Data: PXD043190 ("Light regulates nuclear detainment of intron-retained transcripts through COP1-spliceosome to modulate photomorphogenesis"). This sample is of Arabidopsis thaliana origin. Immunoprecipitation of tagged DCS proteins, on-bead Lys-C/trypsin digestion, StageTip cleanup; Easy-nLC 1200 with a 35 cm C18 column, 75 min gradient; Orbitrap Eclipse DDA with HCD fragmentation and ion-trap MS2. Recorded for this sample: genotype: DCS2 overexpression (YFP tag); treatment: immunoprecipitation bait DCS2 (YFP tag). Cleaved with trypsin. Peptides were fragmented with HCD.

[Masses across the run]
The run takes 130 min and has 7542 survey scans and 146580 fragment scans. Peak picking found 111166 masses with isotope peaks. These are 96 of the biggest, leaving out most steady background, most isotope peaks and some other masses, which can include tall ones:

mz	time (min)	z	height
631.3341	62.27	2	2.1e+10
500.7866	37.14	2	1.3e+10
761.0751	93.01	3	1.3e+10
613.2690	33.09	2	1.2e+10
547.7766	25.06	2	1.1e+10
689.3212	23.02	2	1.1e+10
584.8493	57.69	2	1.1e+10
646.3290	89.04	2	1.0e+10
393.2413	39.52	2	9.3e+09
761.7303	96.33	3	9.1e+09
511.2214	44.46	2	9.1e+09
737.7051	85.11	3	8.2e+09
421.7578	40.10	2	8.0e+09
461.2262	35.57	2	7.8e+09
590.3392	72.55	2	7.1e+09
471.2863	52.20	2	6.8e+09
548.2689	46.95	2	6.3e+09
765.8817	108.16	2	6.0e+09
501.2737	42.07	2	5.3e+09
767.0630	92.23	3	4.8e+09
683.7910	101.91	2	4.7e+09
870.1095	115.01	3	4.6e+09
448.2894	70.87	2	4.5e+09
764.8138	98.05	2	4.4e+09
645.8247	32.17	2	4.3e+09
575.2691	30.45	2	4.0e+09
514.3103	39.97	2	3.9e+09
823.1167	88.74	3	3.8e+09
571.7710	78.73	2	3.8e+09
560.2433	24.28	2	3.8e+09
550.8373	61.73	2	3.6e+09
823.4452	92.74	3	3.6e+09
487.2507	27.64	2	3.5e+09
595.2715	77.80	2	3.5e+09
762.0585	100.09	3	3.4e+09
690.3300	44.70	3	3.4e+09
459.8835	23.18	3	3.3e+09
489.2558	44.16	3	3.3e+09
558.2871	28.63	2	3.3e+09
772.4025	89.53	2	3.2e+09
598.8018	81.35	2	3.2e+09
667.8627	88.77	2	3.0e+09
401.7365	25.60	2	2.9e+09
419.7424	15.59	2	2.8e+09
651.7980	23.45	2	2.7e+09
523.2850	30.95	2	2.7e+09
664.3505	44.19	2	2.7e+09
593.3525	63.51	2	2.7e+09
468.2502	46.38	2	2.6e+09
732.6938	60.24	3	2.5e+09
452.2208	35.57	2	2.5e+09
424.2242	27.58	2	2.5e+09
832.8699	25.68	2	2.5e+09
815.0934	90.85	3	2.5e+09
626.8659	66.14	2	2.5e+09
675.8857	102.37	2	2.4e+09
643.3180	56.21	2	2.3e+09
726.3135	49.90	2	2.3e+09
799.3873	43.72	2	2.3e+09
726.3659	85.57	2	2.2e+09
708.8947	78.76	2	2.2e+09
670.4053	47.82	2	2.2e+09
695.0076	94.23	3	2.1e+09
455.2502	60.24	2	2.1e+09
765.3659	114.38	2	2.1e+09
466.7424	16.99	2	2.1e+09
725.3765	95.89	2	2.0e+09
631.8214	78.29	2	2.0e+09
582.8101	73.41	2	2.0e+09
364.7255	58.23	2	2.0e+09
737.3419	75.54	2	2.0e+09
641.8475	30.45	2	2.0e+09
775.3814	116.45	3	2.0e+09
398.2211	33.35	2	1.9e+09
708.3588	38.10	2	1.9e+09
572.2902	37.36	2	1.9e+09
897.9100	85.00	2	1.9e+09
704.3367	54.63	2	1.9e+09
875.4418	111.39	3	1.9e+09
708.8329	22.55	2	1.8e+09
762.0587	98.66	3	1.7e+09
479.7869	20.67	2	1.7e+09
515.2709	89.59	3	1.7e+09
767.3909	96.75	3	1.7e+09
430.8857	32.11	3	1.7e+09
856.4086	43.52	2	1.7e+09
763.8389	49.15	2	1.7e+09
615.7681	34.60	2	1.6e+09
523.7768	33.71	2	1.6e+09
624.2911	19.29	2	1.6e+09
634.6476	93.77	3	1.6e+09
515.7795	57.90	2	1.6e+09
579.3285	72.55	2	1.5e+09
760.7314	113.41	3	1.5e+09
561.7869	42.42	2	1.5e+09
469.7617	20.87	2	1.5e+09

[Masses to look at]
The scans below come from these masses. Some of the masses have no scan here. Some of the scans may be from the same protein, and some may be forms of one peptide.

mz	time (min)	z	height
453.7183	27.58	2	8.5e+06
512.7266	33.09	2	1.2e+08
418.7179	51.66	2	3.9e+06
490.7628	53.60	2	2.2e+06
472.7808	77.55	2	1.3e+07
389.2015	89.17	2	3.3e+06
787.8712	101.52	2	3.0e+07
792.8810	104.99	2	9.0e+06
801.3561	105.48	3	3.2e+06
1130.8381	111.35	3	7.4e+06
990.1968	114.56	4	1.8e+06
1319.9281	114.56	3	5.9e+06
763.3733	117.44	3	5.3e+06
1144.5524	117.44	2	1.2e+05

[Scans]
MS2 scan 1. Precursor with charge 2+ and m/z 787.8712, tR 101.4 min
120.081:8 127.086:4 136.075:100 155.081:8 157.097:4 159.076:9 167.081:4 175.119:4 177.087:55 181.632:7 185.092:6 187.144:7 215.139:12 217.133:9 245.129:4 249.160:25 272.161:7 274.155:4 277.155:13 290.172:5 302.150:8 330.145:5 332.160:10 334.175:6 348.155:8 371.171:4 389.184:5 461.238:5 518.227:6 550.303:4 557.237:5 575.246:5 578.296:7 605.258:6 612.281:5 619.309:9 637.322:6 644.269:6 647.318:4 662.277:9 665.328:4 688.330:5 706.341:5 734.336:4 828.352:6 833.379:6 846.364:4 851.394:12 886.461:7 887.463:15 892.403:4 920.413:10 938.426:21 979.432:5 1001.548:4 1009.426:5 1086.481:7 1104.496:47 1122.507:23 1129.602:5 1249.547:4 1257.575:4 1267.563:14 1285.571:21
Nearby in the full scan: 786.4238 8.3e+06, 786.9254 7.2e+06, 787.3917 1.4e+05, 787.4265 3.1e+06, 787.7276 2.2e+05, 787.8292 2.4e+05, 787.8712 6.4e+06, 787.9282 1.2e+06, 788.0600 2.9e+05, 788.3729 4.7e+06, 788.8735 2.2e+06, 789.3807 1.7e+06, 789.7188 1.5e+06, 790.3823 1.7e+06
Annotated peaks: y2 +TG = 177.087, y3 +L = 290.172, y6 +PSY = 637.322, b2 +YL = 277.155, b3 +G = 334.175, b5 +PF = 578.296, b6 +S = 665.328, b8 +GE = 851.394, b9 +S = 938.426, b11 +PS = 1122.507, b12 +Y = 1285.571, y2-H2O = 159.076, y3-H2O = 272.161, y6-H2O = 619.309, y7-H2O = 706.341, y9-H2O = 892.403, y10-H2O = 979.432, b6-H2O = 647.318, b8-H2O = 833.379, b9-H2O = 920.413, b11-H2O = 1104.496, b12-H2O = 1267.563, a2 = 249.160, a5 = 550.303, a12 = 1257.575, int. GP-CO = 127.086, int. GP = 155.081, int. SP-CO = 157.097, int. SP-H2O = 167.081, int. SP = 185.092, int. LT-CO = 187.144, int. LT = 215.139, int. PF-CO = 217.133, int. PF = 245.129, int. GPF = 302.150, int. PSY-H2O = 330.145, int. PFS = 332.160, int. PSY = 348.155, int. GPFS = 389.184, int. PSYL = 461.238, int. PFSGE = 518.227, int. PFSGES = 605.258, immonium F = 120.081, immonium Y = 136.075
Candidate: YLGPFSGESPSYLTG - 99%

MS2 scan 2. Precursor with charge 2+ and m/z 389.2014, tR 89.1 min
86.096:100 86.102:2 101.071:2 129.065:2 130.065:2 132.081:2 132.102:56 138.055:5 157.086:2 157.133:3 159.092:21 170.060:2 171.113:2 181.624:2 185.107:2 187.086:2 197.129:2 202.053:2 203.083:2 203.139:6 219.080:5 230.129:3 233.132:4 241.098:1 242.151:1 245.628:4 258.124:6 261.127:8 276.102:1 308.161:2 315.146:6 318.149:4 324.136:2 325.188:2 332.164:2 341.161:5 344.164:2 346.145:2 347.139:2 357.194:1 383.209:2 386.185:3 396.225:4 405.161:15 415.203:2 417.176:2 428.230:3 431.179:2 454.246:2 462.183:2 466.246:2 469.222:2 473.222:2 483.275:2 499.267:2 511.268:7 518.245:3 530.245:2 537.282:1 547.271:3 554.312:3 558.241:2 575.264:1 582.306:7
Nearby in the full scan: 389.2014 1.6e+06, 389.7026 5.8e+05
Annotated peaks: y1 +L = 132.102, y2 +A = 203.139, b2 +WA = 258.124, b3 +M[Oxidation] = 405.161, b4 +L = 518.245, b5 +G = 575.264, y3-H2O = 242.151, b3-CH4SO = 341.161, b4-CH4SO = 454.246, b5-CH4SO = 511.268, b6-CH4SO = 582.306, a2 = 230.129, a5 = 547.271, int. GA-CO = 101.071, int. GA = 129.065, int. LG = 171.113, int. AM[Oxidation] = 219.080, int. M[Oxidation]L-CO = 233.132, int. M[Oxidation]L = 261.127, int. M[Oxidation]LG = 318.149, int. AM[Oxidation]L = 332.164, immonium L/I = 86.096, immonium W = 159.092
Candidate: WAM[Oxidation]LGAL - 98%

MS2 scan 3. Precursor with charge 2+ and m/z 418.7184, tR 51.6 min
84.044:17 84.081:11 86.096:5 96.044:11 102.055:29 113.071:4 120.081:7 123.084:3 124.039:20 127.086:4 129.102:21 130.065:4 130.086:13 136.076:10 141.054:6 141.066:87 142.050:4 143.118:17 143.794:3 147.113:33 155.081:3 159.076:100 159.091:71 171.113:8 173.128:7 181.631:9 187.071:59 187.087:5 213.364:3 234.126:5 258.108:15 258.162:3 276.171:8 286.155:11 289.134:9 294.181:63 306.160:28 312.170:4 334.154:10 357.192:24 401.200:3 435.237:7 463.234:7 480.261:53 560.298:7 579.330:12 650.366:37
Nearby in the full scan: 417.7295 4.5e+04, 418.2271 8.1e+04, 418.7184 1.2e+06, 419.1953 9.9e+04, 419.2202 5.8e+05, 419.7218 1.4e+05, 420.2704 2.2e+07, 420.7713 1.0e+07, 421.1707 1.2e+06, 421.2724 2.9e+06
Annotated peaks: y1 +K = 147.113, y2 +F = 294.181, y3 +W = 480.261, y4 +V = 579.330, y5 +A = 650.366, b2 +GE = 187.071, b3 +A = 258.108, y1-H2O = 129.102, y1-NH3 = 130.086, y2-H2O = 276.171, y3-NH3 = 463.234, a2 = 159.076, int. AV-CO = 143.118, int. AV = 171.113, int. VW-CO = 258.162, int. VW = 286.155, int. WF-CO = 306.160, int. WF = 334.154, int. AVW = 357.192, immonium E-H2O = 84.044, immonium K-NH3 = 84.081, immonium E = 102.055, immonium F = 120.081, immonium W = 159.091
Candidate: GEAVWFK - 99%

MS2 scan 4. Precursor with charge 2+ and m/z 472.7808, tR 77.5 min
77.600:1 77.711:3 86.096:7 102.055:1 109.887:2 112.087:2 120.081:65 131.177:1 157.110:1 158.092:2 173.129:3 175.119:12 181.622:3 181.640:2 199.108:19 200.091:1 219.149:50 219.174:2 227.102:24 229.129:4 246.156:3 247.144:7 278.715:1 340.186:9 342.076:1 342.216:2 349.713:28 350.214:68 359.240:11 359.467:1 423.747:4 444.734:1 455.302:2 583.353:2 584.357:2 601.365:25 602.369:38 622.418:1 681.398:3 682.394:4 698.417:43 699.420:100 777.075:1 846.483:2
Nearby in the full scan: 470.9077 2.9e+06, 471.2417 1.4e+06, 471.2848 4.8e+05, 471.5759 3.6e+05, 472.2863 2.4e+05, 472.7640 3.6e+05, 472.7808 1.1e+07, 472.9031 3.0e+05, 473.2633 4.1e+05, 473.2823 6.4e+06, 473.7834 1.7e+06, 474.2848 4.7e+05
Annotated peaks: y1 +R = 175.119, y2 +A = 246.156, y3 +L = 359.240, y5 +EL = 601.365, y6 +P = 698.417, y6++ = 349.713, b2 +VF = 247.144, y1-H2O = 157.110, y1-NH3 = 158.092, y2-NH3 = 229.129, y3-NH3 = 342.216, y4-NH3 = 455.302, y5-H2O = 583.353, b6-H2O = 681.398, a2 = 219.149, int. PE-CO = 199.108, int. PE = 227.102, int. PEL = 340.186, immonium L/I = 86.096, immonium E = 102.055, immonium R-NH3 = 112.087, immonium F = 120.081
Candidate: VFPELLAR - 98%

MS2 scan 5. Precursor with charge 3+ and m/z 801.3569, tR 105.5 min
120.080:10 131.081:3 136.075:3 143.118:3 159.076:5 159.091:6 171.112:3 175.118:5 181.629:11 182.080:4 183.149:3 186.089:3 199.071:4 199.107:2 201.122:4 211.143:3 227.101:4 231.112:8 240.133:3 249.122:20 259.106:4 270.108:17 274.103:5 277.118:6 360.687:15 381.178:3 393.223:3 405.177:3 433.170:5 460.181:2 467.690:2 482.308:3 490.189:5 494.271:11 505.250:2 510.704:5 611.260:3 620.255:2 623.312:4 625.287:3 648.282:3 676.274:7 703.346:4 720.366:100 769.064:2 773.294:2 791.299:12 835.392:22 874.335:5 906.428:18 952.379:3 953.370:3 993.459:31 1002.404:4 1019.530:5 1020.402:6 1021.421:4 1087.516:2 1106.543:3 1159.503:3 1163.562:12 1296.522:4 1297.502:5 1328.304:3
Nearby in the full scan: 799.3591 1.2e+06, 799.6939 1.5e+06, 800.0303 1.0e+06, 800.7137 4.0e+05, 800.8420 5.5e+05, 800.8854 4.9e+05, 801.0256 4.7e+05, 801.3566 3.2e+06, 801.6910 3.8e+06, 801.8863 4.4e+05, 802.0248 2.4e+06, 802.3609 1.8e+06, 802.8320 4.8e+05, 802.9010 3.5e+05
Annotated peaks: y1 +R = 175.118, y3 +FA = 393.223, y4 +T = 494.271, y5 +E = 623.312, y6 +P = 720.366, y6++ = 360.687, y7 +D = 835.392, y8 +A = 906.428, y9 +S = 993.459, y10 +L = 1106.543, y11 +G = 1163.562, b2 +EF = 277.118, b8 = 952.379, b12 = 1296.522, b2-H2O = 259.106, a2 = 249.122, int. SA-CO = 131.081, int. GL-CO = 143.118, int. SA = 159.076, int. GL = 171.112, int. PE-CO = 199.107, int. LS = 201.122, int. PE = 227.101, int. PGD = 270.108, int. SAD = 274.103, int. PGDY = 433.170, int. GWDT = 460.181, int. PGDYG = 490.189, int. PGDYGW = 676.274, immonium F = 120.080, immonium Y = 136.075, immonium W = 159.091
Candidate: EFPGDYGWDTAGLSADPETFAR - 99%

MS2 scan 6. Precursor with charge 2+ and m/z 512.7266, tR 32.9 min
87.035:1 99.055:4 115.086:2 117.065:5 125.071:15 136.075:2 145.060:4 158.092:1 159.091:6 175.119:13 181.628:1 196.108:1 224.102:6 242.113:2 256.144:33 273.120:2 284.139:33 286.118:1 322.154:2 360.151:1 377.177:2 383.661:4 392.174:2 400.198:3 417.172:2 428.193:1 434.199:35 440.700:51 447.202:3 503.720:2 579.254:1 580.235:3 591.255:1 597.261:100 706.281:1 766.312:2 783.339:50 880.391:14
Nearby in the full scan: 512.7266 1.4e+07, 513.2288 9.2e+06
Annotated peaks: y1 +R = 175.119, y3 +SD = 377.177, y4 +G = 434.199, y5 +Y = 597.261, y6 +W = 783.339, y6++ = 392.174, y7 +P = 880.391, y7++ = 440.700, b2 +GS = 145.060, b3 +P = 242.113, b4 +W = 428.193, b5 +Y = 591.255, y1-NH3 = 158.092, y2-NH3 = 273.120, y3-NH3 = 360.151, y4-NH3 = 417.172, y5-H2O = 579.254, y5-NH3 = 580.235, y6-NH3 = 766.312, y6-NH3++ = 383.661, b3-H2O = 224.102, a2 = 117.065, a4 = 400.198, precursor-H2O++ = 503.720, int. PW-CO = 256.144, int. PW = 284.139, int. PWY = 447.202, int. PWYGSD = 706.281, immonium Y = 136.075, immonium W = 159.091
Candidate: GSPWYGSDR - 99%

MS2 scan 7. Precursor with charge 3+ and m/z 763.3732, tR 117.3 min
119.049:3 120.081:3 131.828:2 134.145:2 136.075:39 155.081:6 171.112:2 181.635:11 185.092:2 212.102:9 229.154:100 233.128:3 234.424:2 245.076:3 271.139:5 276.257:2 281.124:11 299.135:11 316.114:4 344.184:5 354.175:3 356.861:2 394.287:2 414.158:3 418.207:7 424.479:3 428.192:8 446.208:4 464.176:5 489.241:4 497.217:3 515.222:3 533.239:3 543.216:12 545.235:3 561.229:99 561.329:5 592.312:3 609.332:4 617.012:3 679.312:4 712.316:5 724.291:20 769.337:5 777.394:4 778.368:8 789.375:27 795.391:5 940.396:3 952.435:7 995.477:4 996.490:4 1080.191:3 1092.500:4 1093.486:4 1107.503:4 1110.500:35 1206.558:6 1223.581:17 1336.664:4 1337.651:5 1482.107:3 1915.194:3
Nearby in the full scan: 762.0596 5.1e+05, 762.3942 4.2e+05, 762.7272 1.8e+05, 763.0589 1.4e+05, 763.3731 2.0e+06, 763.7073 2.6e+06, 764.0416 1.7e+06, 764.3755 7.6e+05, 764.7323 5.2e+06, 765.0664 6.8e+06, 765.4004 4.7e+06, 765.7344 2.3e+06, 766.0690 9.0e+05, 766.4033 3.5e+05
Annotated peaks: y2 +PL = 229.154, y3 +D = 344.184, y8 = 789.375, y9 +Y = 952.435, b2 +VA = 171.112, b7 = 609.332, b9 +GE = 795.391, b11 +AE = 995.477, b12 +D = 1110.500, b13 +L = 1223.581, b14 +L = 1336.664, b7-NH3 = 592.312, b9-H2O = 777.394, b9-NH3 = 778.368, b12-H2O = 1092.500, b12-NH3 = 1093.486, b13-NH3 = 1206.558, int. GP = 155.081, int. PGG = 212.102, int. ED = 245.076, int. PGGS = 299.135, int. AED = 316.114, int. PGGSFD = 561.229, immonium F = 120.081, immonium Y = 136.075
Candidate: VAGNGPLGEAEDLLYPGGSFDPL - 90%

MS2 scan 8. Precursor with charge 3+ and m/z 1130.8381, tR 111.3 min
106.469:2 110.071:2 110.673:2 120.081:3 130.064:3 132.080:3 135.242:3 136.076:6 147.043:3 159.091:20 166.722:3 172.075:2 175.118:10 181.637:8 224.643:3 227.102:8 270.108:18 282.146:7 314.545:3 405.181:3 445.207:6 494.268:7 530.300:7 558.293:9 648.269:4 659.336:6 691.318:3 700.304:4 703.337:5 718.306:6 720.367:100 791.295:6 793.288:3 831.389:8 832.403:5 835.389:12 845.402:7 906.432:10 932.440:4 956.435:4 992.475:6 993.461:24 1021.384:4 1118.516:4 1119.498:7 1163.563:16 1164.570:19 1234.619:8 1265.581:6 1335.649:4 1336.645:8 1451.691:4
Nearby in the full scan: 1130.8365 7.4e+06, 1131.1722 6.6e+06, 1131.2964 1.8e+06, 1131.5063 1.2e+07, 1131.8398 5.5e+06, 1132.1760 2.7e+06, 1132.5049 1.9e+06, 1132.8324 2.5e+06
Compared with scan 5, the neutral mass is about 988.44 Da heavier. Shared peaks include scan 5's y1, y4, y6, y7, y8, y9 and y11. Moved by the same mass: scan 5's b2 to 1265.581 (b12 here).
Annotated peaks: y1 +R = 175.118, y4 +TFA = 494.268, y6 +PE = 720.367, y7 +D = 835.389, y8 +A = 906.432, y9 +S = 993.461, y11 +GL = 1163.563, y12 +A = 1234.619, y13 +T = 1335.649, b7 = 718.306, b8 +L = 831.389, b9 +T = 932.440, b11 +GE = 1118.516, b12 +F = 1265.581, y6-NH3 = 703.337, y8-NH3++ = 445.207, y13-H2O++ = 659.336, b7-H2O = 700.304, int. EP = 227.102, int. PGD = 270.108, int. PPS = 282.146, int. PPSYL = 558.293, immonium F = 120.081, immonium Y = 136.076, immonium W = 159.091, y11 isotope = 1164.570
Candidate: SGEPPSYLTGEFPGDYGWDTAGLSADPETFAR - 90%

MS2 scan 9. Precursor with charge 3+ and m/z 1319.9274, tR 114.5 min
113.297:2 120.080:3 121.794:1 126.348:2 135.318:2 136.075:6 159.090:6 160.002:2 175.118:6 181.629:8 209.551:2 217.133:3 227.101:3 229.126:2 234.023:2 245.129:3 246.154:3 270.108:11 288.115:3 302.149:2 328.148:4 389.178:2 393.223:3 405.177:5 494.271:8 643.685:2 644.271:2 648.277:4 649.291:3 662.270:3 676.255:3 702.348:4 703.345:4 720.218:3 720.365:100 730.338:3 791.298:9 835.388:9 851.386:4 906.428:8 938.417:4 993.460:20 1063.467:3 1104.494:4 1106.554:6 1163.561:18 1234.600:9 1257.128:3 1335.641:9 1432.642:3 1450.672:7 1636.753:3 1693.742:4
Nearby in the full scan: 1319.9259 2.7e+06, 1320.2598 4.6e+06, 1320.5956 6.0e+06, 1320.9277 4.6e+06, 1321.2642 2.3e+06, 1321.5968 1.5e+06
Compared with scan 5, this peptide measures about 1555.71 Da heavier. The peaks in common include that scan's y3, y4, y6, y7, y8, y9, y10 and y11.
Annotated peaks: y1 +R = 175.118, y2 +A = 246.154, y3 +F = 393.223, y4 +T = 494.271, y6 +PE = 720.365, y7 +D = 835.388, y8 +A = 906.428, y9 +S = 993.460, y10 +L = 1106.554, y11 +G = 1163.561, y12 +A = 1234.600, y13 +T = 1335.641, y14 +D = 1450.672, y15 +W = 1636.753, y20++ = 1063.467, b8 = 851.386, b9 +S = 938.417, y2-NH3 = 229.126, y6-H2O = 702.348, y6-NH3 = 703.345, y14-H2O = 1432.642, b11-H2O = 1104.494, int. PF-CO = 217.133, int. PE = 227.101, int. PF = 245.129, int. PGD = 270.108, int. TGE = 288.115, int. GPF = 302.149, int. PET = 328.148, int. GPFS = 389.178, immonium F = 120.080, immonium Y = 136.075, immonium W = 159.090
Candidate: YLGPFSGESPSYLTGEFPGDYGWDTAGLSADPETFAR - 90%

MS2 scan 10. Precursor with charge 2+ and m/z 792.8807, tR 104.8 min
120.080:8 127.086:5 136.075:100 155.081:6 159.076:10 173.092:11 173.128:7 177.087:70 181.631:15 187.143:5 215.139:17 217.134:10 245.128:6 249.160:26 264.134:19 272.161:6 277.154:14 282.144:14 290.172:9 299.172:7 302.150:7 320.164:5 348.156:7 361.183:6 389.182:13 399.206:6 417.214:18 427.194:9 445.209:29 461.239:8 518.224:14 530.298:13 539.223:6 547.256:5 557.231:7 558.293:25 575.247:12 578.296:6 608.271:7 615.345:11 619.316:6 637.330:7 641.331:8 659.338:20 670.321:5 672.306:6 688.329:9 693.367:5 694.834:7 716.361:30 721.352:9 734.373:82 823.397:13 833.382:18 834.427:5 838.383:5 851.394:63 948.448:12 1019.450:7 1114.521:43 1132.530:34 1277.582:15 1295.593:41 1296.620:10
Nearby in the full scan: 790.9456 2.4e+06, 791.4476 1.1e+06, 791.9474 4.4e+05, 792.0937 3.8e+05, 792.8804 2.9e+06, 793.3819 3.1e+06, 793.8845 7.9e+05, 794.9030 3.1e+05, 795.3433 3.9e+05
Annotated peaks: y2 +TG = 177.087, y3 +L = 290.172, y7 = 734.373, b2 +YL = 277.154, b5 +GPF = 578.296, b8 +SGE = 851.394, b9 +P = 948.448, b11 +PS = 1132.530, b12 +Y = 1295.593, y2-H2O = 159.076, y3-H2O = 272.161, y6-H2O = 619.316, y7-H2O = 716.361, b8-H2O = 833.382, b11-H2O = 1114.521, b12-H2O = 1277.582, a2 = 249.160, a8 = 823.397, int. GP-CO = 127.086, int. GP = 155.081, int. LT-CO = 187.143, int. LT = 215.139, int. PF-CO = 217.134, int. PF = 245.128, int. PPS-H2O = 264.134, int. PPS = 282.144, int. GPF = 302.150, int. PSY = 348.156, int. GPFS = 389.182, int. PPSY = 445.209, int. PSYL = 461.239, int. PFSGE = 518.224, int. PPSYL = 558.293, int. PPSYLT = 659.338, immonium F = 120.080, immonium Y = 136.075
Candidate: YLGPFSGEPPSYLTG - 99%

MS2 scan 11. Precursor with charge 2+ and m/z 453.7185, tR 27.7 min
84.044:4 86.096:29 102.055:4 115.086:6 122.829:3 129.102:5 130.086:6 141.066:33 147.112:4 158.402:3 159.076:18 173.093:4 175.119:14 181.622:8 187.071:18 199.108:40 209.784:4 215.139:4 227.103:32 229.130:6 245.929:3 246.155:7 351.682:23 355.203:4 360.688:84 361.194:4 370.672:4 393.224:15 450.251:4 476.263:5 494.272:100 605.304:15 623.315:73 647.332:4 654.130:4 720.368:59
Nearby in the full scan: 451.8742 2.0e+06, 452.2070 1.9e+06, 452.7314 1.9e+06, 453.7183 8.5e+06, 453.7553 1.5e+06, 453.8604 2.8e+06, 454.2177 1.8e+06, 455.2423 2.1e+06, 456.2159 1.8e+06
Compared with scan 5, this peptide measures about 1495.63 Da lighter. Recurring here: scan 5's y1, y3, y4, y5, y6 and y6++.
Annotated peaks: y1 +R = 175.119, y2 +A = 246.155, y3 +F = 393.224, y4 +T = 494.272, y5 +E = 623.315, y6 +P = 720.368, y6++ = 360.688, b2 +AD = 187.071, y2-NH3 = 229.130, y4-H2O = 476.263, y5-H2O = 605.304, y6-H2O++ = 351.682, a2 = 159.076, int. PE-CO = 199.108, int. PE = 227.103, immonium E-H2O = 84.044, immonium E = 102.055
Candidate: ADPETFAR - 99%

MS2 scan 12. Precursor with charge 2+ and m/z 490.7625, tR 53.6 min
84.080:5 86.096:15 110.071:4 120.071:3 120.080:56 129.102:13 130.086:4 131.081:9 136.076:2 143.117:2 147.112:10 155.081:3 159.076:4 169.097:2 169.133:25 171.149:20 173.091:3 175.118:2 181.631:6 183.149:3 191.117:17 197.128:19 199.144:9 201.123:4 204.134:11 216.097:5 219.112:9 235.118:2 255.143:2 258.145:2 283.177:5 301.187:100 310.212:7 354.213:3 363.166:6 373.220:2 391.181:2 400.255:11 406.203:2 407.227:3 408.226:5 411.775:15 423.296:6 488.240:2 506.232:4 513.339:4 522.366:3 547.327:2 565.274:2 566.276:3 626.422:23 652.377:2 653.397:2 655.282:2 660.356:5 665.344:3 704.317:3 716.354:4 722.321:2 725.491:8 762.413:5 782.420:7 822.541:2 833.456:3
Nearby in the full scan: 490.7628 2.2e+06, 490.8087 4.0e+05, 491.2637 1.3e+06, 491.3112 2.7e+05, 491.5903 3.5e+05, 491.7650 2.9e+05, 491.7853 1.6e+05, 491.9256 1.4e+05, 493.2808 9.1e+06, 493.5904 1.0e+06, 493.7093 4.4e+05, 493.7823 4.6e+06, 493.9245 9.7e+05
Annotated peaks: y1 +K = 147.112, y2 +G = 204.134, y3 +P = 301.187, y4 +V = 400.255, y5 +F = 547.327, y7 +TN = 762.413, y8 +A = 833.456, b2 +FA = 219.112, y1-H2O = 129.102, y1-NH3 = 130.086, y3-H2O = 283.177, y8-H2O++ = 408.226, a2 = 191.117, int. PG = 155.081, int. VP-CO = 169.133, int. AT = 173.091, int. VP = 197.128, int. TN = 216.097, int. TNF = 363.166, immonium K-NH3 = 84.080, immonium F = 120.080
Candidate: FATNFVPGK - 99%

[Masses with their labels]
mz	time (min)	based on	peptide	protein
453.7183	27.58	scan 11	ADPETFAR	LHCB1.1 (or a close relative)
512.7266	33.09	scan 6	GSPWYGSDR	LHCB1.1 (or a close relative)
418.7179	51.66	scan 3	GEAVWFK	LHCB1.1 (or a close relative)
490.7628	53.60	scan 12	FATNFVPGK	LHCB1.1 (or a close relative)
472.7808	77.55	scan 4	VFPELLAR	LHCB1.1 (or a close relative)
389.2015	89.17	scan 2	WAM[Oxidation]LGAL	LHCB1.1 (or a close relative)
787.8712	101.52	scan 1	YLGPFSGESPSYLTG	LHCB1.1 (or a close relative)
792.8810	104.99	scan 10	YLGPFSGEPPSYLTG	a variant or close relative of LHCB1.1
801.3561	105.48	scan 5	EFPGDYGWDTAGLSADPETFAR	LHCB1.1 (or a close relative)
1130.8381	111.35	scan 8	SGEPPSYLTGEFPGDYGWDTAGLSADPETFAR	a variant or close relative of LHCB1.1
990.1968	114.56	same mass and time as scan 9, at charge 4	YLGPFSGESPSYLTGEFPGDYGWDTAGLSADPETFAR	LHCB1.1 (or a close relative)
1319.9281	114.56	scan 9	YLGPFSGESPSYLTGEFPGDYGWDTAGLSADPETFAR	LHCB1.1 (or a close relative)
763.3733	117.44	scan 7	VAGNGPLGEAEDLLYPGGSFDPL	LHCB1.1 (or a close relative)
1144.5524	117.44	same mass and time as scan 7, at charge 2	VAGNGPLGEAEDLLYPGGSFDPL	LHCB1.1 (or a close relative)

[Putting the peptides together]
- Scans 1, 2, 3, 4, 5, 6, 7, 8, 9, 10, 11 and 12: 12 peptides of Chlorophyll a-b binding protein 2, chloroplastic (LHCB1.1, P0CJ48) or of its close relatives.